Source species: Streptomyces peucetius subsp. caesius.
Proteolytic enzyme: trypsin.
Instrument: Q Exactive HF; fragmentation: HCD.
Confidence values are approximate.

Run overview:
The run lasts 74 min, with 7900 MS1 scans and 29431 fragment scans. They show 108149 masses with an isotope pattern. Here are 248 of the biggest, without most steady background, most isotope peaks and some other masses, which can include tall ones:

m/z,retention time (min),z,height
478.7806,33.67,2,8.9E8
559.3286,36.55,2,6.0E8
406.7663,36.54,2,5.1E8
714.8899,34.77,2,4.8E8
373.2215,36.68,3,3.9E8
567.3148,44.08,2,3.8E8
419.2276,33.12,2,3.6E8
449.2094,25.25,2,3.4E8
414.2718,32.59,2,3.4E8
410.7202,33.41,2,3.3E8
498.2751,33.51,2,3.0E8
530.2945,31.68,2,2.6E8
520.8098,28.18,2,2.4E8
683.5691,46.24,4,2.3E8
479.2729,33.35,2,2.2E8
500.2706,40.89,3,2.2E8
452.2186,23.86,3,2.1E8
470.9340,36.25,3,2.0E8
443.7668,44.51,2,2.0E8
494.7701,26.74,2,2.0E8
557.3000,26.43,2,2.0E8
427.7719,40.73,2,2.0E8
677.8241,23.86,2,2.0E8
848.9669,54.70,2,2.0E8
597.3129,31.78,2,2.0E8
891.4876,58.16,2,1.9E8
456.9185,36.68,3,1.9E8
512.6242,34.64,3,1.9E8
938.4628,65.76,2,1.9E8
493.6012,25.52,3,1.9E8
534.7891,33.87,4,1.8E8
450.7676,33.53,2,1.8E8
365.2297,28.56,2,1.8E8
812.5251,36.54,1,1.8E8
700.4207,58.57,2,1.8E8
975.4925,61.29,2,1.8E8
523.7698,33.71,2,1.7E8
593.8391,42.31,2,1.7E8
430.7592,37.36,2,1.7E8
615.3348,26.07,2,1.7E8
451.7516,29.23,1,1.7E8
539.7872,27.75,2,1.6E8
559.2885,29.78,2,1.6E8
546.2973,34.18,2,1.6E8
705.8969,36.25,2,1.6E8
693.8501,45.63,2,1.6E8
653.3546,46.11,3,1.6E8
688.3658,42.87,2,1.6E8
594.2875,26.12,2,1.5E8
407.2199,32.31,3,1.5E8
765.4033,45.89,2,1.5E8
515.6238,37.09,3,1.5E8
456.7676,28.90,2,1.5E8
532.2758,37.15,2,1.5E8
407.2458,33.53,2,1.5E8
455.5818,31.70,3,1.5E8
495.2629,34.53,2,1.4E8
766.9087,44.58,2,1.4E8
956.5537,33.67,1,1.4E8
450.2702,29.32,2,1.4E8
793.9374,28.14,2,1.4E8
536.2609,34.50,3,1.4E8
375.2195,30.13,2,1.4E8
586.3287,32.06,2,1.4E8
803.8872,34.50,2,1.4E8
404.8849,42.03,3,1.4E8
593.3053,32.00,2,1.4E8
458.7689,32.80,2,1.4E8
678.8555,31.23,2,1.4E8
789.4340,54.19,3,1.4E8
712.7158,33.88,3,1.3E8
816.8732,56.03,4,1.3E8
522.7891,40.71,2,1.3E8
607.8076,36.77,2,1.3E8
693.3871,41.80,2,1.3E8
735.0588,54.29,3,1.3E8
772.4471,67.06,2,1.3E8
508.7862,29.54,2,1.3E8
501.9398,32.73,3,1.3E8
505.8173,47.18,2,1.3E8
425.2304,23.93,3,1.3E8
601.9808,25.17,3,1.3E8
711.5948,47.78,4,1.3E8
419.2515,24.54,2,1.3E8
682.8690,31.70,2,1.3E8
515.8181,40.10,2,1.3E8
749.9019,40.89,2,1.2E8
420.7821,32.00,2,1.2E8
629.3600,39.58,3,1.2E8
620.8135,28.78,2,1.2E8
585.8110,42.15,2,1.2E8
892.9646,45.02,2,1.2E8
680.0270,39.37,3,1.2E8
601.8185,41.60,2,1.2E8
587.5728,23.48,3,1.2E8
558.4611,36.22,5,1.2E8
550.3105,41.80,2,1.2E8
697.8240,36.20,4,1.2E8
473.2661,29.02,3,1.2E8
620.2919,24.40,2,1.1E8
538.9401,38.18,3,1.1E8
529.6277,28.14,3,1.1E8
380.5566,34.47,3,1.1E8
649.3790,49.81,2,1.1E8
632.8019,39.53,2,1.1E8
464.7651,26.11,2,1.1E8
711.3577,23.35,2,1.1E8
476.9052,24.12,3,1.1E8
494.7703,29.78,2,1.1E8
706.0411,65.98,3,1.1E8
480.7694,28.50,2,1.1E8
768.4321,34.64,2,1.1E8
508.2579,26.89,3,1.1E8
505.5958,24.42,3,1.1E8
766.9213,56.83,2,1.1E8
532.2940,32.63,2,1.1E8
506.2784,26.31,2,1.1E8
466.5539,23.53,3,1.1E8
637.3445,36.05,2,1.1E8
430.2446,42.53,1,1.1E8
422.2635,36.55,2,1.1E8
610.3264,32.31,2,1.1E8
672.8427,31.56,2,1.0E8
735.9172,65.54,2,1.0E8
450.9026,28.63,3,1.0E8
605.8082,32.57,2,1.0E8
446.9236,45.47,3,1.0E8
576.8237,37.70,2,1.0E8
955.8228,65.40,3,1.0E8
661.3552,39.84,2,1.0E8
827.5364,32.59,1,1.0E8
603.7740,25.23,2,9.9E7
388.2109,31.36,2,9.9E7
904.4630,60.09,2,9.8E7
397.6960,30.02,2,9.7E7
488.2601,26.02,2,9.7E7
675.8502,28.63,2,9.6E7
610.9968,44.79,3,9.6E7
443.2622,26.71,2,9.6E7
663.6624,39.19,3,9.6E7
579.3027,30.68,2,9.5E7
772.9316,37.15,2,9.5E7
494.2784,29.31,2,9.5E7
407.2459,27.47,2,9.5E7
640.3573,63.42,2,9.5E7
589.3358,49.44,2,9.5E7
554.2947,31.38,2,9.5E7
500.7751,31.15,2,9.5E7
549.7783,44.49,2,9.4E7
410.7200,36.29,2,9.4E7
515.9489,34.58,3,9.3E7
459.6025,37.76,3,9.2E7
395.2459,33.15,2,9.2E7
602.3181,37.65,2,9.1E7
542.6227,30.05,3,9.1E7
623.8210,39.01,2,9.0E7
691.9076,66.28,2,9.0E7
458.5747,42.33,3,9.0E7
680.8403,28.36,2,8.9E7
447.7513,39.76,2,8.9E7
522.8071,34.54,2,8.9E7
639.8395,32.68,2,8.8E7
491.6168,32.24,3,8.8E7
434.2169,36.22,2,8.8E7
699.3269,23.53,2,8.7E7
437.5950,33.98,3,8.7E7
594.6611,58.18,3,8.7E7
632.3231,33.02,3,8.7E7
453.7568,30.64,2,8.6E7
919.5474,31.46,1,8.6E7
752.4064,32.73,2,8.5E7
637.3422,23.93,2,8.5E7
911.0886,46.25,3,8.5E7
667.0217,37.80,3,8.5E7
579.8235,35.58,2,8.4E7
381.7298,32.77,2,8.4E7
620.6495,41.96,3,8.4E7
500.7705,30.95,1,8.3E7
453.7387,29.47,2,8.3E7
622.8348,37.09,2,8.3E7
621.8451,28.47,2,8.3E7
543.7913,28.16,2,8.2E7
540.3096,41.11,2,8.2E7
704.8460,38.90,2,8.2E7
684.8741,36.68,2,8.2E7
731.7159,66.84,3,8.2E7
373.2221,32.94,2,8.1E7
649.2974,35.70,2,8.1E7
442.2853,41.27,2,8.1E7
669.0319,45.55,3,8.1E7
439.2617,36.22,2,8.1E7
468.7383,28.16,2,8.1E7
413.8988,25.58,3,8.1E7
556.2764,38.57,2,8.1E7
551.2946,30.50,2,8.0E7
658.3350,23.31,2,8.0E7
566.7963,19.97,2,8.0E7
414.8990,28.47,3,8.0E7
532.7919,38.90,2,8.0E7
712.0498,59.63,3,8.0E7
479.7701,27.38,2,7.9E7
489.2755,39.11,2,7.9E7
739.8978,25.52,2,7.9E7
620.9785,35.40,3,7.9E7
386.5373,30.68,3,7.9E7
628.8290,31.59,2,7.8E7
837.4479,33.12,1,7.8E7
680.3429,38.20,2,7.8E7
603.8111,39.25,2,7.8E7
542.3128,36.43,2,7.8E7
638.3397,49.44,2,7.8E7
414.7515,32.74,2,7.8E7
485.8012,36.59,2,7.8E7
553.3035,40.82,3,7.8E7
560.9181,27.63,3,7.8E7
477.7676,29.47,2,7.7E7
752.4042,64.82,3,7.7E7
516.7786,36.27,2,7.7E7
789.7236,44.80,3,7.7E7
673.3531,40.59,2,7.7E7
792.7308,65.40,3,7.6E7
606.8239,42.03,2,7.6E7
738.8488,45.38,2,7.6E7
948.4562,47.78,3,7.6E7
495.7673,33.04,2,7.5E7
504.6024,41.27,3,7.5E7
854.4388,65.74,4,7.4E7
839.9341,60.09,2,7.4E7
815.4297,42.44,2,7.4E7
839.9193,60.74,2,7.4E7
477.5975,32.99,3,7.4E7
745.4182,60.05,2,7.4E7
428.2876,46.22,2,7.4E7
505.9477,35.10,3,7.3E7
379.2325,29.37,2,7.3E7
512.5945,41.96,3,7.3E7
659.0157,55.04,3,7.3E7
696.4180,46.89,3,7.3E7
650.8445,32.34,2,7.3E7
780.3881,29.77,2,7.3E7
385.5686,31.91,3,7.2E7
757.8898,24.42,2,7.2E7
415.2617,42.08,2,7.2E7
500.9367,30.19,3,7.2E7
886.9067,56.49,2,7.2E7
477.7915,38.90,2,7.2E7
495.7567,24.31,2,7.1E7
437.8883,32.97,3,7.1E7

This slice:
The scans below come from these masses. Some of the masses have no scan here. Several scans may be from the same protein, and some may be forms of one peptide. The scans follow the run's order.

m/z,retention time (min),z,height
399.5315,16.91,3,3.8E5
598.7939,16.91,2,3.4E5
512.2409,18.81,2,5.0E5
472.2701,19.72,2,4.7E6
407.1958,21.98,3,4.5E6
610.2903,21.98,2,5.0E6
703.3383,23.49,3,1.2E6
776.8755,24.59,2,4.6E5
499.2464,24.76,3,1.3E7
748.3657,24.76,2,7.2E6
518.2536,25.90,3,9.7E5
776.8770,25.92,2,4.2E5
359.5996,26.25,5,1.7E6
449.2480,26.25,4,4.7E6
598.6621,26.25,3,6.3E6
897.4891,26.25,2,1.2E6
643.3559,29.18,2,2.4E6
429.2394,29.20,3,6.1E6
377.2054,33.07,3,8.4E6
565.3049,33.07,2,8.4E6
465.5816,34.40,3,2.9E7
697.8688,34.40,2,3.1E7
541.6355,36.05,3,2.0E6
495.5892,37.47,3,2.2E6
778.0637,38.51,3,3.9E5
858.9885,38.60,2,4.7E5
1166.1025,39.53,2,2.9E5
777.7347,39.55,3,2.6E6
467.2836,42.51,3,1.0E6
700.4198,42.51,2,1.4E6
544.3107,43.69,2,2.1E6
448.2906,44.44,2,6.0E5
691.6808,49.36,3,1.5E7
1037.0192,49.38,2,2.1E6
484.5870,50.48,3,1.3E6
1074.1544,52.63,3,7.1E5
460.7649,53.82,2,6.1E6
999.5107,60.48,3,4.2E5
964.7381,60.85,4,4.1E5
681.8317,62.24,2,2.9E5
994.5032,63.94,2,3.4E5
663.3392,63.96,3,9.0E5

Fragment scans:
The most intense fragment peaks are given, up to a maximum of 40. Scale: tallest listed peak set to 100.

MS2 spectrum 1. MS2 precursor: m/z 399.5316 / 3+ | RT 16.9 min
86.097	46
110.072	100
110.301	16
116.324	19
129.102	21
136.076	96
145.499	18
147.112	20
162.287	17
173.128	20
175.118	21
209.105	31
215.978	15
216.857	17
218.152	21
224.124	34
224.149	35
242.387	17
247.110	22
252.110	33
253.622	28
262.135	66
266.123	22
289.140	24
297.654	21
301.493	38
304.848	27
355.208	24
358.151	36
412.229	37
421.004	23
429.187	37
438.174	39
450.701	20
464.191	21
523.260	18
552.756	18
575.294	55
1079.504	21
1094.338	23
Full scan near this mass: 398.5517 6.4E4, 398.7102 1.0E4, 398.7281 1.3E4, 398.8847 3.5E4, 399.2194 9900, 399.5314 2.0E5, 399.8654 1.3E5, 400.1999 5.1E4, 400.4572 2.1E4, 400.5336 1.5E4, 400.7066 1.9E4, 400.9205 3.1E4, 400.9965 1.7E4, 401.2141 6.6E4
Proposed peptide: GEHNLAYGHAK
Probability: 0.99
From: DUF4287 domain-containing protein (OGH68_14180, A0ABY6I9V4)
Explained peaks: Imm-L/I at 86.097, Imm-H at 110.072, y1-H2O at 129.102, Imm-Y at 136.076, y1 at 147.112, y2 at 218.152, internal-GHA at 266.123, y3 at 355.208, internal-YGH at 358.151, y4 at 412.229, internal-AYGH at 429.187, b4 at 438.174, y5 at 575.294

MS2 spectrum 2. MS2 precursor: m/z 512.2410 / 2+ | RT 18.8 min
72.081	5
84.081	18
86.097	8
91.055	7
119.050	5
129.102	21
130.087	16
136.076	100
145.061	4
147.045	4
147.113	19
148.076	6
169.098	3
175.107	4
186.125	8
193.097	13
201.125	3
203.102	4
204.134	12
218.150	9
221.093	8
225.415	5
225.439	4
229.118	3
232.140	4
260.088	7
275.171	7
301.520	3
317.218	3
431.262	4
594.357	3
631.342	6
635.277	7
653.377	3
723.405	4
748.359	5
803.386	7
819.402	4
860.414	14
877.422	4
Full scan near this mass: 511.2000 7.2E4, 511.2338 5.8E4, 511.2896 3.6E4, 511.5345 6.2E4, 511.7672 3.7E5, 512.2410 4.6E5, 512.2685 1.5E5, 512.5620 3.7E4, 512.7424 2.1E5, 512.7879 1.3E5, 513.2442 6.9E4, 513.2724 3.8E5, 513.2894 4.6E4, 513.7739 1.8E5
Proposed peptide: YGGDAENVAK
Probability: 0.99
Explained peaks: Imm-V at 72.081, Imm-K-NH3 at 84.081, y1-H2O at 129.102, y1-NH3 at 130.087, Imm-Y at 136.076, y1 at 147.113, a2 at 193.097, y2-NH3 at 201.125, y2 at 218.150, b2 at 221.093, y3 at 317.218, y4 at 431.262, y6 at 631.342, y8 at 803.386, y9 at 860.414

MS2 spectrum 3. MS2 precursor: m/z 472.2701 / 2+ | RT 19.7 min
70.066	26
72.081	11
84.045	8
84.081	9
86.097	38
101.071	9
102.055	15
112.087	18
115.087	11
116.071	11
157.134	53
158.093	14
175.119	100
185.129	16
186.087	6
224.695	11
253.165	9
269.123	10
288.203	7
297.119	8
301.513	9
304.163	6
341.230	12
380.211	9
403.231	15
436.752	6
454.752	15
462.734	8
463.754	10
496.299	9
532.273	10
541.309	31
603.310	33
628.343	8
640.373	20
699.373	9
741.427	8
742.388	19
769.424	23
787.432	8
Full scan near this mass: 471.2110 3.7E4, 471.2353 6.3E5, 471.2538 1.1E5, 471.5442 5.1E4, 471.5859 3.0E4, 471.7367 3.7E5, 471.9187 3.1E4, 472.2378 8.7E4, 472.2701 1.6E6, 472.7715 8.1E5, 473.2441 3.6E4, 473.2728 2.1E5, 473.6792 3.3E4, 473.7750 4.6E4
Proposed peptide: ALRAEVER
Probability: 0.99
From: SalK (OGH68_14355, A0ABY6I6C0)
Explained peaks: Imm-V at 72.081, Imm-E-H2O at 84.045, Imm-L/I at 86.097, Imm-E at 102.055, Imm-R-NH3 at 112.087, a2 at 157.134, y1-NH3 at 158.093, y1 at 175.119, b2 at 185.129, y2 at 304.163, b3 at 341.230, y6 2+ at 380.211, y3 at 403.231, y7 2+ at 436.752, precursor-NH3 2+ at 463.754, y4 at 532.273, b5 at 541.309, y5 at 603.310, b6 at 640.373, a7 at 741.427, y6-NH3 at 742.388, b7 at 769.424

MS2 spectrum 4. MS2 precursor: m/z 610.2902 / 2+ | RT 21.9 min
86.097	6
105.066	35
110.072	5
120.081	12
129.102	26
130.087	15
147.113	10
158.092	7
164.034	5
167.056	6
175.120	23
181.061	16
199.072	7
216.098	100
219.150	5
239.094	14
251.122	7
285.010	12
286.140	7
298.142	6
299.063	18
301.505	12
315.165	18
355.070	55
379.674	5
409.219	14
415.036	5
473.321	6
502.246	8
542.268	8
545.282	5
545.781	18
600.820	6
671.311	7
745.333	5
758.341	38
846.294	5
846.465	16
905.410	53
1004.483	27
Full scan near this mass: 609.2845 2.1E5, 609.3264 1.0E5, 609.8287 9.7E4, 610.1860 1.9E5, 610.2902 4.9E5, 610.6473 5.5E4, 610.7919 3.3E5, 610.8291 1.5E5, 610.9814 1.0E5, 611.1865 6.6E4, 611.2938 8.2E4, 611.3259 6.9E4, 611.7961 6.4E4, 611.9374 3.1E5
Proposed peptide: SQVFSEETHR
Probability: 0.99
From: DUF4287 domain-containing protein (OGH68_14180, A0ABY6I9V4)
Explained peaks: Imm-H at 110.072, Imm-F at 120.081, y1-NH3 at 158.092, y1 at 175.120, b2-NH3 at 199.072, b2 at 216.098, b3-NH3 at 298.142, b3 at 315.165, y6 2+ at 379.674, y4 at 542.268, y5 at 671.311, y6 at 758.341, y7 at 905.410, y8 at 1004.483

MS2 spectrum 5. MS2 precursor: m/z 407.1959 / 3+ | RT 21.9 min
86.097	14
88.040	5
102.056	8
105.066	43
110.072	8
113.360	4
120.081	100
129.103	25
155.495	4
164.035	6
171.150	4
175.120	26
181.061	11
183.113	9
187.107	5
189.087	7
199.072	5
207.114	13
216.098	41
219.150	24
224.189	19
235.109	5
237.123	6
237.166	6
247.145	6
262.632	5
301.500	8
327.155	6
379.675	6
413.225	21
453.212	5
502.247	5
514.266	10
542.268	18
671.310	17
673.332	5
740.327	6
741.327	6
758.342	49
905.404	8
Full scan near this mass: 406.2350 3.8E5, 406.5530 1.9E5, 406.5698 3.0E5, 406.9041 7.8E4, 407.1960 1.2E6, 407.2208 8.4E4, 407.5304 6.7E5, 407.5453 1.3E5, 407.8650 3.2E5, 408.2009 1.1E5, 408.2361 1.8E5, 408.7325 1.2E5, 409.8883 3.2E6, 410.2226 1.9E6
Same neutral mass as scan 4, at another charge and at about the same time. The peaks in common include that scan's b2, y1, y4, y5, y6, y6 2+ and y7.
Proposed peptide: SQVFSEETHR
Probability: 0.99
From: DUF4287 domain-containing protein (OGH68_14180, A0ABY6I9V4)
Explained peaks: Imm-E at 102.056, Imm-H at 110.072, Imm-F at 120.081, y1 at 175.120, b2-NH3 at 199.072, y3 2+ at 207.114, b2 at 216.098, internal-VF-CO at 219.150, internal-FS at 235.109, internal-VF at 247.145, y4-H2O 2+ at 262.632, y5-H2O 2+ at 327.155, y6 2+ at 379.675, y3 at 413.225, y7 2+ at 453.212, y4 at 542.268, y5 at 671.310, y6-H2O at 740.327, y6 at 758.342, y7 at 905.404

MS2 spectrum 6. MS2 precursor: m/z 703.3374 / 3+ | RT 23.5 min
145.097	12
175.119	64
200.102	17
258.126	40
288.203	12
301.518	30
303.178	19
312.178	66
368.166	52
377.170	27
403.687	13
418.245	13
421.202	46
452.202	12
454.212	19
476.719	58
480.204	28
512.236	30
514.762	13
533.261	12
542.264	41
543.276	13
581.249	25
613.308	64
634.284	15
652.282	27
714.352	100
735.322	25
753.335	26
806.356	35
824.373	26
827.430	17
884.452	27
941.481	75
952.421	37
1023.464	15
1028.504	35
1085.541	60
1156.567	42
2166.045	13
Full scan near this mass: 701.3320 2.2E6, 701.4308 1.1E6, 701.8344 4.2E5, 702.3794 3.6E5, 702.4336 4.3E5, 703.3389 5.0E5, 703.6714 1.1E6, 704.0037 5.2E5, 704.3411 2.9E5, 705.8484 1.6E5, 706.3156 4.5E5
Proposed peptide: [+57.0215]-PMGHTATAQAGSGGLTATEHR
Probability: 0.70
Lower-ranked matches: something unlisted (confidence 0.30)
Explained peaks: y1 at 175.119, internal-AQ at 200.102, a2 at 258.126, y2 at 312.178, b7-H2O 2+ at 368.166, b7 2+ at 377.170, b8-H2O 2+ at 403.687, b9 2+ at 476.719, b4 at 480.204, b10 2+ at 512.236, y10 2+ at 514.762, y4 at 542.264, y11 2+ at 543.276, b5 at 581.249, y5 at 613.308, b6-H2O at 634.284, b6 at 652.282, y6 at 714.352, b7-H2O at 735.322, b7 at 753.335, b8-H2O at 806.356, b8 at 824.373, y7 at 827.430, y8 at 884.452, y9 at 941.481, b9 at 952.421, b10 at 1023.464, y10 at 1028.504, y11 at 1085.541, y12 at 1156.567

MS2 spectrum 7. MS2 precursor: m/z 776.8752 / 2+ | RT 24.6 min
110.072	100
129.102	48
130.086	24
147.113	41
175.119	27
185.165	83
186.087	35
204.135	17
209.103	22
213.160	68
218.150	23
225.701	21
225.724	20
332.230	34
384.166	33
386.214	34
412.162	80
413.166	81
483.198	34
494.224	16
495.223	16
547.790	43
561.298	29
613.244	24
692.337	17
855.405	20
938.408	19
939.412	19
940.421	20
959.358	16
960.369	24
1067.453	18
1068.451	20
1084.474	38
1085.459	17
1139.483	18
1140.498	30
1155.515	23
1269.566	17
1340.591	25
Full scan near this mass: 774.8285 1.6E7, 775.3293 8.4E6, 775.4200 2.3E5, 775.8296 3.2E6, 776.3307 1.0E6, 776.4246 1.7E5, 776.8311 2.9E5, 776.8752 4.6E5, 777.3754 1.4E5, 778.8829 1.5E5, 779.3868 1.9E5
Proposed peptide: IVANAGGDYMGGDK[+57.0215]K
Probability: 0.75
Lower-ranked matches: something unlisted (confidence 0.25)
Explained peaks: y1-H2O at 129.102, y1-NH3 at 130.086, y1 at 147.113, a2 at 185.165, internal-AGG at 186.087, b2 at 213.160, y2 at 332.230, y5 at 561.298, y6 at 692.337, y7 at 855.405, y10-NH3 at 1067.453, y10-NH3 isotope at 1068.451, y10 at 1084.474, y11 at 1155.515, y12 at 1269.566, y13 at 1340.591

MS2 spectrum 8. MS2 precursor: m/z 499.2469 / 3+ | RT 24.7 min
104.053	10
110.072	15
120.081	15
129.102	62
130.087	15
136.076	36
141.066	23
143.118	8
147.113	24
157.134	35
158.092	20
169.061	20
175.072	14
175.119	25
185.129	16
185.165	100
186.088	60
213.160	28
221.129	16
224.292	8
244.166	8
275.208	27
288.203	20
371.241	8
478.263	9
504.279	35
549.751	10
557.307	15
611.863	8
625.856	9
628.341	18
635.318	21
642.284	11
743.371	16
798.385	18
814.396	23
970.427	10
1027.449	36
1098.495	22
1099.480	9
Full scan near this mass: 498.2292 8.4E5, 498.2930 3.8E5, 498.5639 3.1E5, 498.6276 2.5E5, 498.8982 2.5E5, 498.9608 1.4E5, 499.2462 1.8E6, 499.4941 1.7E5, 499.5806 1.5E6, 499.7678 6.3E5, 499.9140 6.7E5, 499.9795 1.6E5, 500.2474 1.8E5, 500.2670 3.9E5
Proposed peptide: IVANAGGDYMGGDKK
Probability: 0.99
Explained peaks: Imm-M at 104.053, y1-H2O at 129.102, y1-NH3 at 130.087, Imm-Y at 136.076, y1 at 147.113, internal-AN-CO at 158.092, a2 at 185.165, internal-AN at 186.088, b2 at 213.160, y2 at 275.208, y5 at 504.279, y11 2+ at 549.751, y6 at 635.318, y13 2+ at 642.284, y7 at 798.385, y9 at 970.427, y10 at 1027.449, y11 at 1098.495

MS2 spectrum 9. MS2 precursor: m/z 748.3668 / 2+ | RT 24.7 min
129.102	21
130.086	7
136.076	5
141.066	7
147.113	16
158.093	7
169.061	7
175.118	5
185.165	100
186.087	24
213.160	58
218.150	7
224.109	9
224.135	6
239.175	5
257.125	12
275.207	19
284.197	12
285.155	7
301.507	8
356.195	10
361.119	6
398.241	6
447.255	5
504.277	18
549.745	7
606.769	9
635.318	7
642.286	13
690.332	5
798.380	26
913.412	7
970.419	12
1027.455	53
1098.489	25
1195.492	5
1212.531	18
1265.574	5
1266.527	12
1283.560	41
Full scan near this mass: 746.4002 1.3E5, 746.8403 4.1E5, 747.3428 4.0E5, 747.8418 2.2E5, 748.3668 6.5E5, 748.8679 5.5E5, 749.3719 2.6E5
The same neutral mass as scan 8, at another charge and at about the same time. The peaks in common include that scan's y5, y6, y7, y9, y10, y11, y11 2+ and y13 2+.
Proposed peptide: IVANAGGDYMGGDKK
Probability: 0.99
Explained peaks: y1-H2O at 129.102, y1-NH3 at 130.086, Imm-Y at 136.076, y1 at 147.113, internal-AN-CO at 158.093, a2 at 185.165, internal-AN at 186.087, b2 at 213.160, internal-ANA at 257.125, y2 at 275.207, b3 at 284.197, internal-VAN at 285.155, internal-VANA at 356.195, internal-MGGD at 361.119, b4 at 398.241, y4 at 447.255, y5 at 504.277, y11 2+ at 549.745, y12 2+ at 606.769, y6 at 635.318, y13 2+ at 642.286, y7 at 798.380, y8 at 913.412, y9 at 970.419, y10 at 1027.455, y11 at 1098.489, y12-NH3 at 1195.492, y12 at 1212.531, y13-NH3 at 1266.527, y13 at 1283.560

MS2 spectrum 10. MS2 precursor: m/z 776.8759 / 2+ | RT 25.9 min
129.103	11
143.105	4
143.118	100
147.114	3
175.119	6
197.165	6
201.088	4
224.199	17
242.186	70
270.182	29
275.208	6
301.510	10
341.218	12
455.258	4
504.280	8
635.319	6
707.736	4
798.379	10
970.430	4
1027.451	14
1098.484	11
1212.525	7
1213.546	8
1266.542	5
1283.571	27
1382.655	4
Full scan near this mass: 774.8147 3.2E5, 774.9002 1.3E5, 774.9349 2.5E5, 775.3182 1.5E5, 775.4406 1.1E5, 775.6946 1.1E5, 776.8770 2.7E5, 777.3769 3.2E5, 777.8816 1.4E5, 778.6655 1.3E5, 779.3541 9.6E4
Against scan 9, this peptide measures about 57.02 Da heavier. Shared peaks include that scan's y5, y6, y7, y9, y10, y11, y12 and y13. Shifted by that mass: that scan's b2 to 270.182, b3 to 341.218, b4 to 455.258.
Proposed peptide: [+57.0215]-IVANAGGDYMGGDKK
Probability: 0.85
Lower-ranked matches: something unlisted (confidence 0.15)
Explained peaks: y1-H2O at 129.103, a1 at 143.118, y1 at 147.114, a2 at 242.186, b2 at 270.182, y2 at 275.208, b3 at 341.218, b4 at 455.258, y5 at 504.280, y6 at 635.319, y7 at 798.379, y9 at 970.430, y10 at 1027.451, y11 at 1098.484, y12 at 1212.525, y13-NH3 at 1266.542, y13 at 1283.571, y14 at 1382.655

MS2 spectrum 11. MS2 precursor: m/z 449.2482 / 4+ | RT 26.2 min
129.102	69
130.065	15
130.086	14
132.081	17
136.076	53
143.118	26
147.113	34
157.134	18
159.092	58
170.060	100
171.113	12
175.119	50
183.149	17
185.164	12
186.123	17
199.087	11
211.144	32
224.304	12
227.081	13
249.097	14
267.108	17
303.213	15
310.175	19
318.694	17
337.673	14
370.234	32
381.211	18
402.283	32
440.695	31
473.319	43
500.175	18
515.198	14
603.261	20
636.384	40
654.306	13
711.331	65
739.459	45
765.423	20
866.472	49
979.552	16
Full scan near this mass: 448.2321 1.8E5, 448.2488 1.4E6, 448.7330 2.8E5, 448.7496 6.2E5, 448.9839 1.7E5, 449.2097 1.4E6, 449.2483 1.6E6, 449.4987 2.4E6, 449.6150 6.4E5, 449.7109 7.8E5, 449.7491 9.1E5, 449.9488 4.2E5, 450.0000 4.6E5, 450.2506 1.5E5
Proposed peptide: IAQHEHVLTEYAVKR
Probability: 0.99
Explained peaks: Imm-Y at 136.076, a2 at 157.134, y1 at 175.119, y2 at 303.213, y5 2+ at 318.694, y3 at 402.283, y4 at 473.319, y5 at 636.384, y6 at 765.423, y7 at 866.472, y8 at 979.552

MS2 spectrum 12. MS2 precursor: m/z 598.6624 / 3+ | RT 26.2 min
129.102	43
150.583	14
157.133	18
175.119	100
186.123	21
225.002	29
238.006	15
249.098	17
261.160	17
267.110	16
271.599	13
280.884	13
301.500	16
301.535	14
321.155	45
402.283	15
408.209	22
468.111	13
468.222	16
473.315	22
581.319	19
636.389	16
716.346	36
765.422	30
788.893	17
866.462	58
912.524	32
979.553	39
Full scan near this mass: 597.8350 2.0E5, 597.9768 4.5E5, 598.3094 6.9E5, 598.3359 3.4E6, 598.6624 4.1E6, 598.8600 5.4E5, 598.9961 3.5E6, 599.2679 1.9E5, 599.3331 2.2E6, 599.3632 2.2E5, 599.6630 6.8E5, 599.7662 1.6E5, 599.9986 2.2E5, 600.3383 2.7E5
Same neutral mass as scan 11, in a different charge state and at about the same time. The peaks in common include that scan's y1, y3, y4, y5, y6, y7 and y8.
Proposed peptide: IAQHEHVLTEYAVKR
Probability: 0.99
Explained peaks: a2 at 157.133, y1 at 175.119, internal-HE-H2O at 249.098, internal-HE at 267.110, y3 at 402.283, b7 2+ at 408.209, y4 at 473.315, y5 at 636.389, b6 at 716.346, y6 at 765.422, y7 at 866.462, y8 at 979.553

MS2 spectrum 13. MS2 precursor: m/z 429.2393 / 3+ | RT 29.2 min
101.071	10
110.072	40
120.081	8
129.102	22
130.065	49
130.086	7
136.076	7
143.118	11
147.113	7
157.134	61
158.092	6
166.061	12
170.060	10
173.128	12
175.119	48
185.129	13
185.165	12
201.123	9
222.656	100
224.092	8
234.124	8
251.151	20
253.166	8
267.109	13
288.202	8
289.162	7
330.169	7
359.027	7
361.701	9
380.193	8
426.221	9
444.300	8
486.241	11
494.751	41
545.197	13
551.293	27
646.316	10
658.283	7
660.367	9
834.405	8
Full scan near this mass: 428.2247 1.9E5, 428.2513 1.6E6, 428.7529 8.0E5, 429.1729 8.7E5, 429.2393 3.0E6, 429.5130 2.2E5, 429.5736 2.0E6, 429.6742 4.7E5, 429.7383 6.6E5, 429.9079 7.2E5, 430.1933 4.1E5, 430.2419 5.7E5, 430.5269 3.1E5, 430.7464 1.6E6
Proposed peptide: AIIHEYDLRR
Probability: 0.99
From: DUF4287 domain-containing protein (OGH68_14180, A0ABY6I9V4)
Explained peaks: Imm-H at 110.072, Imm-Y at 136.076, a2 at 157.134, y1-NH3 at 158.092, y1 at 175.119, b2 at 185.129, y3 2+ at 222.656, internal-IH at 251.151, internal-HE at 267.109, y7 3+ at 330.169, y5 2+ at 361.701, internal-IHE at 380.193, y6 2+ at 426.221, y3 at 444.300, y7-NH3 2+ at 486.241, y7 2+ at 494.751, internal-HEYD at 545.197, y8 2+ at 551.293, y6-NH3 at 834.405

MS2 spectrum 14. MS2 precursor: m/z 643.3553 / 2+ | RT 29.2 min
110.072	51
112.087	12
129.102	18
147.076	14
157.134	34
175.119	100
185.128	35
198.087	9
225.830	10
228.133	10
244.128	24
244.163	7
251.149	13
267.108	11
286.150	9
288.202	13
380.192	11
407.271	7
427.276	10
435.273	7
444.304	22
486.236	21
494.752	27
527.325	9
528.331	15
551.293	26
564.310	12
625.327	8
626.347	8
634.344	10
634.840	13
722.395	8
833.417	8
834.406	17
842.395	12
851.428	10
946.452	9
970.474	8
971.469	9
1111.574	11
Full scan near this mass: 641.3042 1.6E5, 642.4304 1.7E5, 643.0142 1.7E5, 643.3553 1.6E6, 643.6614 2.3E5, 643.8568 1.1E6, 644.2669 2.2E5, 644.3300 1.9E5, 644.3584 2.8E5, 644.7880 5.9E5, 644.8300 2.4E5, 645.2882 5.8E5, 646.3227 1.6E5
Same neutral mass as scan 13, at another charge and at about the same time. The peaks in common include scan 13's b2, y1, y3, y7 2+ and y8 2+.
Proposed peptide: AIIHEYDLRR
Probability: 0.99
From: DUF4287 domain-containing protein (OGH68_14180, A0ABY6I9V4)
Explained peaks: Imm-H at 110.072, Imm-R-NH3 at 112.087, a2 at 157.134, y1 at 175.119, b2 at 185.128, internal-IH at 251.149, internal-HE at 267.108, internal-IHE at 380.192, y3-NH3 at 427.276, b4 at 435.273, y3 at 444.304, y7-NH3 2+ at 486.236, y7 2+ at 494.752, y8 2+ at 551.293, b5 at 564.310, precursor-H2O 2+ at 634.344, precursor-NH3 2+ at 634.840, y5 at 722.395, y6-H2O at 833.417, y6-NH3 at 834.406, b7 at 842.395, y6 at 851.428, y7-H2O at 970.474, y7-NH3 at 971.469, b9 at 1111.574

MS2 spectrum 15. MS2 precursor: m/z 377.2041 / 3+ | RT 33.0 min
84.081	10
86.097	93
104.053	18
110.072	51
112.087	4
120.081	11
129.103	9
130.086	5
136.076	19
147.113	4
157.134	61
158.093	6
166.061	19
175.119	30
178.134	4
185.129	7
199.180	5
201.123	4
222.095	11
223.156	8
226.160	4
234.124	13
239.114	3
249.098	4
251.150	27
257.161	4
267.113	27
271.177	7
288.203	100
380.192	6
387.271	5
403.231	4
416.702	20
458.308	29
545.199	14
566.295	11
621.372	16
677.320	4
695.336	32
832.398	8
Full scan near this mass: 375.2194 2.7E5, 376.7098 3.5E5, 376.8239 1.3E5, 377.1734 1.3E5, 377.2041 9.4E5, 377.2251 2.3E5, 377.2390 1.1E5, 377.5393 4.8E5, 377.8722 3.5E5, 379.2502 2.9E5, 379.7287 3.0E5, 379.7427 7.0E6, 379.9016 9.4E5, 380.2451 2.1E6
Relative to scan 14, this peptide measures about 156.11 Da lighter. The peaks in common include that scan's b2 and y1. Shifted by that mass, divided by the ion's charge: scan 14's y3 to 288.203 (y2 here), y5 to 566.295 (y4 here), y6 to 695.336 (y5 here), y7 2+ to 416.702 (y6 2+ here).
Proposed peptide: AIIHEYDLR
Probability: 0.99
From: DUF4287 domain-containing protein (OGH68_14180, A0ABY6I9V4)
Explained peaks: Imm-L/I at 86.097, Imm-H at 110.072, Imm-R-NH3 at 112.087, Imm-Y at 136.076, a2 at 157.134, y1-NH3 at 158.093, y1 at 175.119, b2 at 185.129, internal-IH-CO at 223.156, internal-IH at 251.150, y2-NH3 at 271.177, y2 at 288.203, internal-IHE at 380.192, y3 at 403.231, y6 2+ at 416.702, internal-HEYD at 545.199, y4 at 566.295, y5-H2O at 677.320, y5 at 695.336, y6 at 832.398

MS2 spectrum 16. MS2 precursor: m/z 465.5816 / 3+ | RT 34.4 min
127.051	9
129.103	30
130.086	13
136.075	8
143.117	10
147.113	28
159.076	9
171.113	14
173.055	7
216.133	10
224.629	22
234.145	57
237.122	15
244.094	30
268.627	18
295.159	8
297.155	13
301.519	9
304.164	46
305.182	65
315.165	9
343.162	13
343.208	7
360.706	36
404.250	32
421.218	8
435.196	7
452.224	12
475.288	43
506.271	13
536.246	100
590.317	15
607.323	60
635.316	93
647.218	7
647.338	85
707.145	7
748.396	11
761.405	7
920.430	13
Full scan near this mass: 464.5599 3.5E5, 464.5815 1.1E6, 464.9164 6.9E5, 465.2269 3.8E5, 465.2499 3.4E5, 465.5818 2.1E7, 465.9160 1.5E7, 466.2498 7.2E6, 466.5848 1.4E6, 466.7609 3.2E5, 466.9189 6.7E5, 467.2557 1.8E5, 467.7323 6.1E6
Proposed peptide: TYRDVLGDAVASK
Probability: 0.99
From: SalK (OGH68_14355, A0ABY6I6C0)
Explained peaks: y1-H2O at 129.103, y1-NH3 at 130.086, Imm-Y at 136.075, internal-LG-CO at 143.117, y1 at 147.113, internal-AS at 159.076, internal-LG at 171.113, internal-GD at 173.055, y2-H2O at 216.133, y2 at 234.145, a2 at 237.122, internal-GDA at 244.094, b4 2+ at 268.627, y3 at 305.182, y7-H2O 2+ at 315.165, internal-GDAV at 343.162, y4 at 404.250, b3 at 421.218, internal-YRD at 435.196, y5 at 475.288, b4 at 536.246, y6 at 590.317, a5 at 607.323, b5 at 635.316, y7 at 647.338, b6 at 748.396

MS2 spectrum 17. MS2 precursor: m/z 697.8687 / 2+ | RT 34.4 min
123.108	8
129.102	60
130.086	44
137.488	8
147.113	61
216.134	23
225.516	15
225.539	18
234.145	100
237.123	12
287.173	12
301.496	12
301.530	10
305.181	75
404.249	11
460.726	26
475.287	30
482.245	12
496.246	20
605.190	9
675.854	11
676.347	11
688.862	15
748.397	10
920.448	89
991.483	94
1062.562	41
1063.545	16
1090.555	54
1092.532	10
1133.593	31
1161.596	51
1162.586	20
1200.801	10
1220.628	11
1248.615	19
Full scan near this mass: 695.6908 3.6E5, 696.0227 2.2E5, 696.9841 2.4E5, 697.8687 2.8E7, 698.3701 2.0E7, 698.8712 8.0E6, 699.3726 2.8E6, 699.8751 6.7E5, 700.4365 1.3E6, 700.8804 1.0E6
The same neutral mass as scan 16, at another charge and at about the same time. Recurring here: that scan's b6, y1, y2, y3, y4 and y5.
Proposed peptide: TYRDVLGDAVASK
Probability: 0.99
From: SalK (OGH68_14355, A0ABY6I6C0)
Explained peaks: y1-H2O at 129.102, y1-NH3 at 130.086, y1 at 147.113, y2-H2O at 216.134, y2 at 234.145, a2 at 237.123, y3-H2O at 287.173, y3 at 305.181, y4 at 404.249, b8 2+ at 460.726, y5 at 475.287, b9 2+ at 496.246, precursor-H2O 2+ at 688.862, b6 at 748.397, b8 at 920.448, b9 at 991.483, a10 at 1062.562, b10 at 1090.555, a11 at 1133.593, b11 at 1161.596, a12 at 1220.628, b12 at 1248.615

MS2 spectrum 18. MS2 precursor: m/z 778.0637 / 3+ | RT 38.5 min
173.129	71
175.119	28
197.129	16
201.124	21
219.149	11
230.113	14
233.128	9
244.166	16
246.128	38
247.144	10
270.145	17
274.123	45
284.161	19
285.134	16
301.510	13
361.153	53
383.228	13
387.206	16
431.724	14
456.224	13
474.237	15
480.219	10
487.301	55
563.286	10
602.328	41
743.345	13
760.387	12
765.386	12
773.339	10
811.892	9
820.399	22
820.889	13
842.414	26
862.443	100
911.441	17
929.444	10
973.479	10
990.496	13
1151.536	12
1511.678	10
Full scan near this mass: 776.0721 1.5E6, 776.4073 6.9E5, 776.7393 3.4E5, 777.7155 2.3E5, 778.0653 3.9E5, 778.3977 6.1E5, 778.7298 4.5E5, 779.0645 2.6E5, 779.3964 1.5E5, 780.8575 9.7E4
Proposed peptide: FHTQTAGVSLTAQQPYN[+0.9840]NVVR
Probability: 0.95
Lower-ranked matches: FHTQTAGVSLTAQQPYNN[+0.9840]VVR (confidence 0.05)
The doubt is over which residue is modified.
From: Methylmalonyl-CoA mutase family protein (OGH68_25270, A0ABY6IBS6)
Explained peaks for the leading candidate: internal-SL-CO at 173.129, y1 at 175.119, internal-SL at 201.124, internal-TQ at 230.113, b2 at 285.134, y7 2+ at 431.724, b9-H2O 2+ at 456.224, y4 at 487.301, b11-H2O 2+ at 563.286, y5 at 602.328, b7 at 743.345, y6 at 765.386, b8 at 842.414, y7 at 862.443, b9-H2O at 911.441, b9 at 929.444, y8-NH3 at 973.479, y8 at 990.496

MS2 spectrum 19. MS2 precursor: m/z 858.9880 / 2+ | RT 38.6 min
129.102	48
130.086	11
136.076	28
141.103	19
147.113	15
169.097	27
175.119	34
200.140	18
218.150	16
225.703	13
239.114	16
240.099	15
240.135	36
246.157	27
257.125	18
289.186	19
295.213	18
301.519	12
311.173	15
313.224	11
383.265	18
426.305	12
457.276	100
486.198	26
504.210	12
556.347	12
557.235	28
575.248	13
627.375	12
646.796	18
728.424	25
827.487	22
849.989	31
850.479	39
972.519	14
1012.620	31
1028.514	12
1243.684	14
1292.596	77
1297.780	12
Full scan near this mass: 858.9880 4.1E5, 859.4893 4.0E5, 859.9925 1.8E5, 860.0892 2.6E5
Proposed peptide: QQYTAIK[+57.0215]VTGIPAAAK
Probability: 0.90
Explained peaks: y1-H2O at 129.102, y1-NH3 at 130.086, Imm-Y at 136.076, internal-PA-CO at 141.103, y1 at 147.113, internal-PA at 169.097, y2-H2O at 200.140, y2 at 218.150, b2-H2O at 239.114, b2-NH3 at 240.099, internal-PAA at 240.135, b2 at 257.125, y3 at 289.186, internal-PAAA at 311.173, y5 at 457.276, b4-NH3 at 504.210, b5-NH3 at 575.248, y7 at 627.375, y8 at 728.424, y9 at 827.487, precursor-H2O 2+ at 849.989, precursor-NH3 2+ at 850.479, b8-NH3 at 972.519, y10 at 1012.620, b11-NH3 at 1243.684, y13 at 1297.780

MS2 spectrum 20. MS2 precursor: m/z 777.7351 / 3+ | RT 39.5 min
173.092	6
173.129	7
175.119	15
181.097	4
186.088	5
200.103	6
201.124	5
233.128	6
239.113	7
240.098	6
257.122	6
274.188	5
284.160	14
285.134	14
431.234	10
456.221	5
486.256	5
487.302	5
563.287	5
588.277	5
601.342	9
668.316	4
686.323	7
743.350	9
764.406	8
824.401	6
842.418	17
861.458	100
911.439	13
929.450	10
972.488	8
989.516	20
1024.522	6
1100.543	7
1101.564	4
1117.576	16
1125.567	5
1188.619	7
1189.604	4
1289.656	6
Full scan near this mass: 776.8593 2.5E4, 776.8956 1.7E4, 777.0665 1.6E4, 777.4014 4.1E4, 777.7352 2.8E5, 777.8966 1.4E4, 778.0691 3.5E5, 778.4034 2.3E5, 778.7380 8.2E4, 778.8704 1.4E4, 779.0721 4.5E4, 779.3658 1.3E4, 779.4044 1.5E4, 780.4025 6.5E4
Compared with scan 18, this peptide measures about 0.99 Da lighter. Recurring here: that scan's b2, b7, b8, b9, y1 and y4. Moved by the same mass, divided by the ion's charge: that scan's y5 to 601.342, y6 to 764.406, y7 to 861.458, y7 2+ to 431.234, y8 to 989.516.
Proposed peptide: FHTQTAGVSLTAQQPYNNVVR
Probability: 0.99
From: Methylmalonyl-CoA mutase family protein (OGH68_25270, A0ABY6IBS6)
Explained peaks: internal-TA at 173.092, internal-SL-CO at 173.129, y1 at 175.119, internal-AQ at 200.103, internal-SL at 201.124, internal-HT at 239.113, y2 at 274.188, b2 at 285.134, y7 2+ at 431.234, b9-H2O 2+ at 456.221, y4 at 487.302, b11-H2O 2+ at 563.287, internal-PYNNV at 588.277, y5 at 601.342, b6-H2O at 668.316, b6 at 686.323, b7 at 743.350, y6 at 764.406, b8-H2O at 824.401, b8 at 842.418, y7 at 861.458, b9-H2O at 911.439, b9 at 929.450, y8-NH3 at 972.488, y8 at 989.516, b10-H2O at 1024.522, y9-NH3 at 1100.543, y9 at 1117.576, b11-H2O at 1125.567, y10 at 1188.619, y11 at 1289.656

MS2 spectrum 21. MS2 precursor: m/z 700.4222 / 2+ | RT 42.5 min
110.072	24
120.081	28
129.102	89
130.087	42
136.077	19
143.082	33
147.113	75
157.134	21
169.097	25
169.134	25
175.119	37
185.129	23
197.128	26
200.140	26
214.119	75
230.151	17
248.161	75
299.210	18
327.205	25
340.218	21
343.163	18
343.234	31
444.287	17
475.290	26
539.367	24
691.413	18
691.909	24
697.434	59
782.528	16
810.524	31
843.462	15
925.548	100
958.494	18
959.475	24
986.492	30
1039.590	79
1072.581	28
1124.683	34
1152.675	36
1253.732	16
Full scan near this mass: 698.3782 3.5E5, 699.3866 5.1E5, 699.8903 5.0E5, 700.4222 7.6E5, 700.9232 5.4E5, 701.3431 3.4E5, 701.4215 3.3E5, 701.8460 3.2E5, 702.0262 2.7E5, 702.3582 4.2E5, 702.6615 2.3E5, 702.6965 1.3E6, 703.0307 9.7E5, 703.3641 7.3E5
Proposed peptide: RVIAVSAIDNLTK
Probability: 0.99
Explained peaks: y1-H2O at 129.102, y1-NH3 at 130.087, y1 at 147.113, internal-IA-CO at 157.134, internal-IA at 185.129, y2-H2O at 230.151, y2 at 248.161, b7-H2O 2+ at 340.218, internal-IDN at 343.163, y3-H2O at 343.234, y4 at 475.290, b5 at 539.367, precursor-H2O 2+ at 691.413, precursor-NH3 2+ at 691.909, b7 at 697.434, a8 at 782.528, b8 at 810.524, y8-H2O at 843.462, b9 at 925.548, b10 at 1039.590, a11 at 1124.683, b11 at 1152.675, b12 at 1253.732

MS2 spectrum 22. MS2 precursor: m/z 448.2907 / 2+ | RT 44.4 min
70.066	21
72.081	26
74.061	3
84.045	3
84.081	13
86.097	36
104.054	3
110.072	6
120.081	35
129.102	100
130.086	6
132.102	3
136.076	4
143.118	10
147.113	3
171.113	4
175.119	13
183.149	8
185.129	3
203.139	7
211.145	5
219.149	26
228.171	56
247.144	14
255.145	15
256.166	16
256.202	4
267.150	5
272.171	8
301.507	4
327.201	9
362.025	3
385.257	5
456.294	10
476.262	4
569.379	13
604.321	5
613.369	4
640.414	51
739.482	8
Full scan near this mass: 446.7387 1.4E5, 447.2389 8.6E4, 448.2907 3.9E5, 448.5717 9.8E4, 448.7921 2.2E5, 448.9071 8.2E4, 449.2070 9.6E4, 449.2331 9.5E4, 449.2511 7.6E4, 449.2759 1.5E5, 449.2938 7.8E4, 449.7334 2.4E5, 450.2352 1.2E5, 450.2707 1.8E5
Proposed peptide: VGVLALAPR
Probability: 0.85
Lower-ranked matches: VGVALLAPR (confidence 0.10)
The peaks leave doubt about the order of one residue pair.
Explained peaks for the leading candidate: Imm-P at 70.066, Imm-V at 72.081, Imm-L/I at 86.097, a2 at 129.102, y1 at 175.119, internal-LA at 185.129, a3 at 228.171, y2-NH3 at 255.145, b3 at 256.166, y2 at 272.171, y4 at 456.294, y6 at 640.414, y7 at 739.482

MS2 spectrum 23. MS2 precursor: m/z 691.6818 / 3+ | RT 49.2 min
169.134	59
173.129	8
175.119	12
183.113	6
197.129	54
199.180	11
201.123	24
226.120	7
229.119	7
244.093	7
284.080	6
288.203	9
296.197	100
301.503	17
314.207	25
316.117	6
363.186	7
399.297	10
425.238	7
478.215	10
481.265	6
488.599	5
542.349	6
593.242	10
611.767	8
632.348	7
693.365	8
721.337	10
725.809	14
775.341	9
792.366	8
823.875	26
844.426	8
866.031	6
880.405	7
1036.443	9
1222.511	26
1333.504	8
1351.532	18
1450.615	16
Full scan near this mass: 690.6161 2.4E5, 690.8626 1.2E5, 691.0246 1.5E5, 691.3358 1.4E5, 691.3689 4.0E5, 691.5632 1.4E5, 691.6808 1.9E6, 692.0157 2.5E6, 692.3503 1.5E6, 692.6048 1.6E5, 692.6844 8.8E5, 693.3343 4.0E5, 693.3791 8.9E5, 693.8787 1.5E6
Proposed peptide: LSLIPVVEGEDEAKDDTDK
Probability: 0.99
Explained peaks: internal-PV-CO at 169.134, a2 at 173.129, b2-H2O at 183.113, internal-PV at 197.129, b2 at 201.123, internal-VE at 229.119, b3-H2O at 296.197, b3 at 314.207, y3 at 363.186, internal-PVVE at 425.238, y4 at 478.215, y5 at 593.242, y11 2+ at 611.767, y6 at 721.337, y13 2+ at 725.809, y14 2+ at 775.341, y7 at 792.366, y15 2+ at 823.875, y16 2+ at 880.405, y9 at 1036.443, y11 at 1222.511, y12 at 1351.532, y13 at 1450.615

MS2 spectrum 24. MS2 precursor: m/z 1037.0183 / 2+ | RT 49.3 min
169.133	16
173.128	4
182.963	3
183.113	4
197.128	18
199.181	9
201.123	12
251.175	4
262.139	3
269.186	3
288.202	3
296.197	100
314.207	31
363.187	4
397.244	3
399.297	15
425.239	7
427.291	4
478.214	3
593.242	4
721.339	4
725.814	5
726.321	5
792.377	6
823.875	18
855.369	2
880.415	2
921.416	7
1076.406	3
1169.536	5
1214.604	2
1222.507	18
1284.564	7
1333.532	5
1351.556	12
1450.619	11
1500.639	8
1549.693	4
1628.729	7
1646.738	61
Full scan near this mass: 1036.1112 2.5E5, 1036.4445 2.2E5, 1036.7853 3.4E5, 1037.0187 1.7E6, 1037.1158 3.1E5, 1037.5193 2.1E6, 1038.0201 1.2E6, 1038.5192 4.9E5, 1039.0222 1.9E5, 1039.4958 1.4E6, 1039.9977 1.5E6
Same neutral mass as scan 23, in a different charge state and at about the same time. Shared peaks include scan 23's y6, y7, y11, y12, y13, y13 2+, y15 2+ and y16 2+.
Proposed peptide: LSLIPVVEGEDEAKDDTDK
Probability: 0.99
Explained peaks: internal-PV-CO at 169.133, a2 at 173.128, b2-H2O at 183.113, internal-PV at 197.128, b2 at 201.123, y2 at 262.139, b3-H2O at 296.197, b3 at 314.207, y3 at 363.187, a4 at 399.297, internal-PVVE at 425.239, b4 at 427.291, y4 at 478.214, y5 at 593.242, y6 at 721.339, y13 2+ at 725.814, y13 2+ isotope at 726.321, y7 at 792.377, y15 2+ at 823.875, y16 2+ at 880.415, y8 at 921.416, y11 at 1222.507, y12-H2O at 1333.532, y12 at 1351.556, y13 at 1450.619, y14 at 1549.693, y15-H2O at 1628.729, y15 at 1646.738

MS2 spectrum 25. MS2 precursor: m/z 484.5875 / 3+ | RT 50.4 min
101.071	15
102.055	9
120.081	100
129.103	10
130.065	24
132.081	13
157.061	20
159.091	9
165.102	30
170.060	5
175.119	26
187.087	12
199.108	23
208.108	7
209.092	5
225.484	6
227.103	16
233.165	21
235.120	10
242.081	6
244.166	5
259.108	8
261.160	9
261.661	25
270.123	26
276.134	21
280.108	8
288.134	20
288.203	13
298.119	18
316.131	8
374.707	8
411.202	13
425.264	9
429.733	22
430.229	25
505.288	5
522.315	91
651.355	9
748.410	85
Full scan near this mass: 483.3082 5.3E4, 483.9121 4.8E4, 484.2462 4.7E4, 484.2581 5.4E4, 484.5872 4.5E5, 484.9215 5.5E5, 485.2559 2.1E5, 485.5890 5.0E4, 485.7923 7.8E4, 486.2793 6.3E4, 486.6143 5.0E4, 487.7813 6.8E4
Proposed peptide: EWLFQPEPHLR
Probability: 0.99
From: Methylmalonyl-CoA mutase family protein (OGH68_25270, A0ABY6IBS6)
Explained peaks: Imm-Q at 101.071, a1 at 102.055, Imm-F at 120.081, Imm-W at 159.091, y1 at 175.119, internal-PE-CO at 199.108, internal-PE-H2O at 209.092, internal-PE at 227.103, internal-LF-CO at 233.165, internal-PH at 235.120, internal-LF at 261.160, y4 2+ at 261.661, internal-FQ at 276.134, a2 at 288.134, y2 at 288.203, b2-H2O at 298.119, b2 at 316.131, y6 2+ at 374.707, b3-H2O at 411.202, y3 at 425.264, y7-H2O 2+ at 429.733, y7-NH3 2+ at 430.229, y4-NH3 at 505.288, y4 at 522.315, y5 at 651.355, y6 at 748.410

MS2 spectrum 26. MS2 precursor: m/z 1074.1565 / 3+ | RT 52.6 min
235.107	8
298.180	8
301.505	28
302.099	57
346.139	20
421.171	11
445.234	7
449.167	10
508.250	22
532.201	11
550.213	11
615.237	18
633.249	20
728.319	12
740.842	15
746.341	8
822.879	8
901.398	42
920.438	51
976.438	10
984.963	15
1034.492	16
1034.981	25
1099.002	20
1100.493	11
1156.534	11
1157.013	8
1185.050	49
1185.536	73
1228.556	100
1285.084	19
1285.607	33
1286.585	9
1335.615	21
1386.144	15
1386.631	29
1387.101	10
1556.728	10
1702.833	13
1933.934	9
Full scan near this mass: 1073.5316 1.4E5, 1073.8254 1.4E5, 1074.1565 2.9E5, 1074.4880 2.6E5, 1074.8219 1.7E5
Proposed peptide: DADFTTLSGDEVEPVYGPRPGDTYEGFER as its M+1 isotope
Probability: 0.99
From: Methylmalonyl-CoA mutase family protein (OGH68_25270, A0ABY6IBS6)
Explained peaks: b3 at 302.099, a4 at 421.171, b4 at 449.167, y4 at 508.250, b5-H2O at 532.201, b5 at 550.213, b6-H2O at 633.249, y13 2+ at 740.842, b7-H2O at 746.341, y7 at 901.398, y16 2+ at 920.438, y17-NH3 2+ at 976.438, y17 2+ at 984.963, y18 2+ at 1034.492, y19 2+ at 1099.002, y20 2+ at 1156.534, y21 2+ at 1185.050, y22 2+ at 1228.556, y23 2+ at 1285.084, y24 2+ at 1335.615, y25 2+ at 1386.144

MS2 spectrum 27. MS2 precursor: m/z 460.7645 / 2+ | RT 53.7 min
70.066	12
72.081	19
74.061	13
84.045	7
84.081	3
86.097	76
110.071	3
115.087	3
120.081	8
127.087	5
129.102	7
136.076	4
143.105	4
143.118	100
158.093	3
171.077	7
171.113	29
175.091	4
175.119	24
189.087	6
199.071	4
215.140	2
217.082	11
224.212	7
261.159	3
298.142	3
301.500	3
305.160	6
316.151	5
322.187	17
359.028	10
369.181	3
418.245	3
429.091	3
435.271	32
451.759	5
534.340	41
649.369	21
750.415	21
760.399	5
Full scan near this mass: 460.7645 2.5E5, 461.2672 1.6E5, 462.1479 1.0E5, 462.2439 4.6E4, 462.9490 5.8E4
Proposed peptide: GLTDVLFR
Probability: 0.99
Explained peaks: Imm-V at 72.081, Imm-T at 74.061, Imm-L/I at 86.097, Imm-F at 120.081, a2 at 143.118, y1-NH3 at 158.093, b2 at 171.113, y1 at 175.119, internal-TD-CO at 189.087, internal-TD-H2O at 199.071, internal-LT at 215.140, internal-TD at 217.082, internal-LF at 261.159, internal-TDV-H2O at 298.142, y2-NH3 at 305.160, internal-TDV at 316.151, y2 at 322.187, b4-H2O at 369.181, y3-NH3 at 418.245, y3 at 435.271, precursor-H2O 2+ at 451.759, y4 at 534.340, y5 at 649.369, y6 at 750.415

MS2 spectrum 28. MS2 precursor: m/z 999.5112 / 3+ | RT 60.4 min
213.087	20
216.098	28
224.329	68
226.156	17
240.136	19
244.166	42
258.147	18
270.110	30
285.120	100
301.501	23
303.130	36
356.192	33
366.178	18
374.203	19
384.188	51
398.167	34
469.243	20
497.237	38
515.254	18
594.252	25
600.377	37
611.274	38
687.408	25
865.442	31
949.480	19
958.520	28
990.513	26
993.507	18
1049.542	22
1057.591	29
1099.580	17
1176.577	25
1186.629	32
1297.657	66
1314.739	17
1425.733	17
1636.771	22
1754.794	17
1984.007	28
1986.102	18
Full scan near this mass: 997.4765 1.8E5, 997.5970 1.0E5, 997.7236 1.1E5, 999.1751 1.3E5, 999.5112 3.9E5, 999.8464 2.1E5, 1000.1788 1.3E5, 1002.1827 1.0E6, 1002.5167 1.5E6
Proposed peptide: SAGSVPGN[+0.9840]QVNPAAVEAMKEVGVDISAATPK as its M+1 isotope
Probability: 0.45
Lower-ranked matches: SAGSVPGNQVN[+0.9840]PAAVEAMKEVGVDISAATPK as its M+1 isotope (confidence 0.30); SAGSVPGNQ[+0.9840]VNPAAVEAMKEVGVDISAATPK as its M+1 isotope (confidence 0.10)
Explained peaks for the leading candidate: b3 at 216.098, y2-H2O at 226.156, internal-PAA at 240.136, y2 at 244.166, internal-KE at 258.147, internal-PGN[+0.9840] at 270.110, b4-H2O at 285.120, b4 at 303.130, b5-H2O at 384.188, internal-PGN[+0.9840]Q at 398.167, internal-PGN[+0.9840]QV at 497.237, y7 at 687.408, y10 at 958.520, precursor-NH3 3+ at 993.507, y21 2+ at 1049.542, y11 at 1057.591, y12 at 1186.629, y26 2+ at 1297.657, y13 at 1314.739, y20 at 1984.007

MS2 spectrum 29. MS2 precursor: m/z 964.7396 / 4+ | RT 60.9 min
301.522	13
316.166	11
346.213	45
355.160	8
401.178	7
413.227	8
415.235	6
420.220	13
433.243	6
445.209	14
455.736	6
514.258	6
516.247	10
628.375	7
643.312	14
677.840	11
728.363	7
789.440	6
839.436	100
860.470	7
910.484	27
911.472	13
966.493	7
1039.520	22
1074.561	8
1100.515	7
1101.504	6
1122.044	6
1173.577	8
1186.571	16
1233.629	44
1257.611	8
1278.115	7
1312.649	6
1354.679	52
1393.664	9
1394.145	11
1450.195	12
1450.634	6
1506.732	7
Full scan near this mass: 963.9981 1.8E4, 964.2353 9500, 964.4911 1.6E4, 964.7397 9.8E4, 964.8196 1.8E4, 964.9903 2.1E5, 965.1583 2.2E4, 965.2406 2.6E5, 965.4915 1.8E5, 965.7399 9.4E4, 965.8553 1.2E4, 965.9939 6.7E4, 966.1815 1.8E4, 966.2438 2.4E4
Proposed peptide: VFVVSGGQALIDDTPDGRTELVMTPAFEAPVTETHR
Probability: 0.90
Explained peaks: internal-PAF at 316.166, b3 at 346.213, y3 at 413.227, y7 2+ at 420.220, internal-FVVS at 433.243, internal-PAFE at 445.209, y8 2+ at 455.736, internal-PAFEA at 516.247, y5 at 643.312, y12 2+ at 677.840, y13 2+ at 728.363, y7 at 839.436, y8 at 910.484, y9 at 1039.520, y10 at 1186.571, y11 at 1257.611, y23 2+ at 1278.115, y12 at 1354.679

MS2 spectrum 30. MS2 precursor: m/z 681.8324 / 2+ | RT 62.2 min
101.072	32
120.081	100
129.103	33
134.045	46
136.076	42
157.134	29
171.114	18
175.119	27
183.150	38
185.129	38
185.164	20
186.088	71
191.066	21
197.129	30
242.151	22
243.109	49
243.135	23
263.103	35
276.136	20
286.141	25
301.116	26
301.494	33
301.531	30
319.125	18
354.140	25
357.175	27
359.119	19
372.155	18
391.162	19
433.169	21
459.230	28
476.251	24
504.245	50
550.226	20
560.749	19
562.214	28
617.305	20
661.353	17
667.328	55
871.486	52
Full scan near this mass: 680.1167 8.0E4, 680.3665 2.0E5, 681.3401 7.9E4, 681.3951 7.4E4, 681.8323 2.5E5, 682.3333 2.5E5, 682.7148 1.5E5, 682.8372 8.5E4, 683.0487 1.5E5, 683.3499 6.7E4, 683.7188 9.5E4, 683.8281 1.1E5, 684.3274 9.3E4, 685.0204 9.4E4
Proposed peptide: GAFDLIALEGGQGD
Probability: 0.99
Explained peaks: a2 at 101.072, Imm-F at 120.081, y1 at 134.045, y2 at 191.066, internal-GGQ at 243.109, b3 at 276.136, y3-H2O at 301.116, y3 at 319.125, internal-LEGG at 357.175, y4-NH3 at 359.119, b4 at 391.162, y5 at 433.169, a5 at 476.251, b5 at 504.245, y6 at 562.214

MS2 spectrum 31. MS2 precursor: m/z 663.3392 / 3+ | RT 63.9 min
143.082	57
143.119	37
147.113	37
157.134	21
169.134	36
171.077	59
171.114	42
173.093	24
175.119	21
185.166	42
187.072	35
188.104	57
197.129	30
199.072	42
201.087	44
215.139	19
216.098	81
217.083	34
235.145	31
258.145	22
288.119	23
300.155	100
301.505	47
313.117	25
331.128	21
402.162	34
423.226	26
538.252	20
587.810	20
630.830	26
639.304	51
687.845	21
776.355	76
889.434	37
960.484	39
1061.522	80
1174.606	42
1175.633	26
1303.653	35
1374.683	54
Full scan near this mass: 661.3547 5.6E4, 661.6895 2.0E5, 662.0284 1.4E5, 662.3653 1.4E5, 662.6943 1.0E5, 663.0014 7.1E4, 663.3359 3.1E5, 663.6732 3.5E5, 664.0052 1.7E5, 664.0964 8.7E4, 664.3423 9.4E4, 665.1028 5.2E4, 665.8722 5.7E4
Proposed peptide: NTDALVAELTALHTDFEK
Probability: 0.99
Explained peaks: internal-VA-CO at 143.119, y1 at 147.113, internal-VA at 171.114, internal-TA at 173.093, internal-DA at 187.072, a2 at 188.104, internal-LT-H2O at 197.129, b2-NH3 at 199.072, internal-AE at 201.087, internal-LT at 215.139, b2 at 216.098, internal-TD at 217.083, y2-H2O at 258.145, internal-TDA at 288.119, internal-DAL at 300.155, b3-H2O at 313.117, b3 at 331.128, b4 at 402.162, y3 at 423.226, y4 at 538.252, y10 2+ at 587.810, y5 at 639.304, y12 2+ at 687.845, y6 at 776.355, y7 at 889.434, y8 at 960.484, y9 at 1061.522, y10 at 1174.606, y11 at 1303.653, y12 at 1374.683

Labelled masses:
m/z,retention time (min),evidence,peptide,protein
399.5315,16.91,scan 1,GEHNLAYGHAK,DUF4287 domain-containing protein (A0ABY6I9V4)
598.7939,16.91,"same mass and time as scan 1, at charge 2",GEHNLAYGHAK,DUF4287 domain-containing protein (A0ABY6I9V4)
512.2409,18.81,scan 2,YGGDAENVAK,-
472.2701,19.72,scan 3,ALRAEVER,SalK (A0ABY6I6C0)
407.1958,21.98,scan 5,SQVFSEETHR,DUF4287 domain-containing protein (A0ABY6I9V4)
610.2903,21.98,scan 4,SQVFSEETHR,DUF4287 domain-containing protein (A0ABY6I9V4)
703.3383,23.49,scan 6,[+57.0215]-PMGHTATAQAGSGGLTATEHR (uncertain),-
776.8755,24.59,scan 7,IVANAGGDYMGGDK[+57.0215]K (uncertain),-
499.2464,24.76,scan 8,IVANAGGDYMGGDKK,-
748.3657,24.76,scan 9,IVANAGGDYMGGDKK,-
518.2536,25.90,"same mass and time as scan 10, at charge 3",[+57.0215]-IVANAGGDYMGGDKK,-
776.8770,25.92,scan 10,[+57.0215]-IVANAGGDYMGGDKK,-
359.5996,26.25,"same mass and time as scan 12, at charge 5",IAQHEHVLTEYAVKR,-
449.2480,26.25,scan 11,IAQHEHVLTEYAVKR,-
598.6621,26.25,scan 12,IAQHEHVLTEYAVKR,-
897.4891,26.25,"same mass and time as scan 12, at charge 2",IAQHEHVLTEYAVKR,-
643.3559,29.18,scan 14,AIIHEYDLRR,DUF4287 domain-containing protein (A0ABY6I9V4)
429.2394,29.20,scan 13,AIIHEYDLRR,DUF4287 domain-containing protein (A0ABY6I9V4)
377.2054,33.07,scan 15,AIIHEYDLR,DUF4287 domain-containing protein (A0ABY6I9V4)
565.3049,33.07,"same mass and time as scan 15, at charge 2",AIIHEYDLR,DUF4287 domain-containing protein (A0ABY6I9V4)
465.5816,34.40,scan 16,TYRDVLGDAVASK,SalK (A0ABY6I6C0)
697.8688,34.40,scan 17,TYRDVLGDAVASK,SalK (A0ABY6I6C0)
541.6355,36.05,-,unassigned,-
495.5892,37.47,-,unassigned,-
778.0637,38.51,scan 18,FHTQTAGVSLTAQQPYN[+0.9840]NVVR (site uncertain),Methylmalonyl-CoA mutase family protein (A0ABY6IBS6)
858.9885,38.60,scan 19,QQYTAIK[+57.0215]VTGIPAAAK,-
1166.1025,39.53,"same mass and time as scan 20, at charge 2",FHTQTAGVSLTAQQPYNNVVR,Methylmalonyl-CoA mutase family protein (A0ABY6IBS6)
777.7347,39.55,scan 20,FHTQTAGVSLTAQQPYNNVVR,Methylmalonyl-CoA mutase family protein (A0ABY6IBS6)
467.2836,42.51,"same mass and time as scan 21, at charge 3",RVIAVSAIDNLTK,-
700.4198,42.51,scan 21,RVIAVSAIDNLTK,-
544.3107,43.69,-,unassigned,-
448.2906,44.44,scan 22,VGVLALAPR,-
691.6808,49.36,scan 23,LSLIPVVEGEDEAKDDTDK,-
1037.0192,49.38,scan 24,LSLIPVVEGEDEAKDDTDK,-
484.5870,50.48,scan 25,EWLFQPEPHLR,Methylmalonyl-CoA mutase family protein (A0ABY6IBS6)
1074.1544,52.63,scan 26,DADFTTLSGDEVEPVYGPRPGDTYEGFER as its M+1 isotope,Methylmalonyl-CoA mutase family protein (A0ABY6IBS6)
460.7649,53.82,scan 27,GLTDVLFR,-
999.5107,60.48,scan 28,SAGSVPGN[+0.9840]QVNPAAVEAMKEVGVDISAATPK as its M+1 isotope (uncertain),-
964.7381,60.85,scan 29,VFVVSGGQALIDDTPDGRTELVMTPAFEAPVTETHR,-
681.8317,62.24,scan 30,GAFDLIALEGGQGD,-
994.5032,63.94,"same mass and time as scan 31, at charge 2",NTDALVAELTALHTDFEK,-
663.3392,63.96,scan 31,NTDALVAELTALHTDFEK,-

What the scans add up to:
- Scans 1, 4, 5, 13, 14 and 15: 4 peptides of DUF4287 domain-containing protein (OGH68_14180, A0ABY6I9V4). These scans cover residues 2-11 and 50-70 of its 76 residues.
- Scans 3, 16 and 17: 2 peptides of SalK (OGH68_14355, A0ABY6I6C0). These scans cover residues 110-122 and 241-248 of its 297 residues.
- Scans 18, 20, 25 and 26: 3 peptides of Methylmalonyl-CoA mutase family protein (OGH68_25270, A0ABY6IBS6). These scans cover residues 24-52, 200-210 and 319-339 of its 566 residues.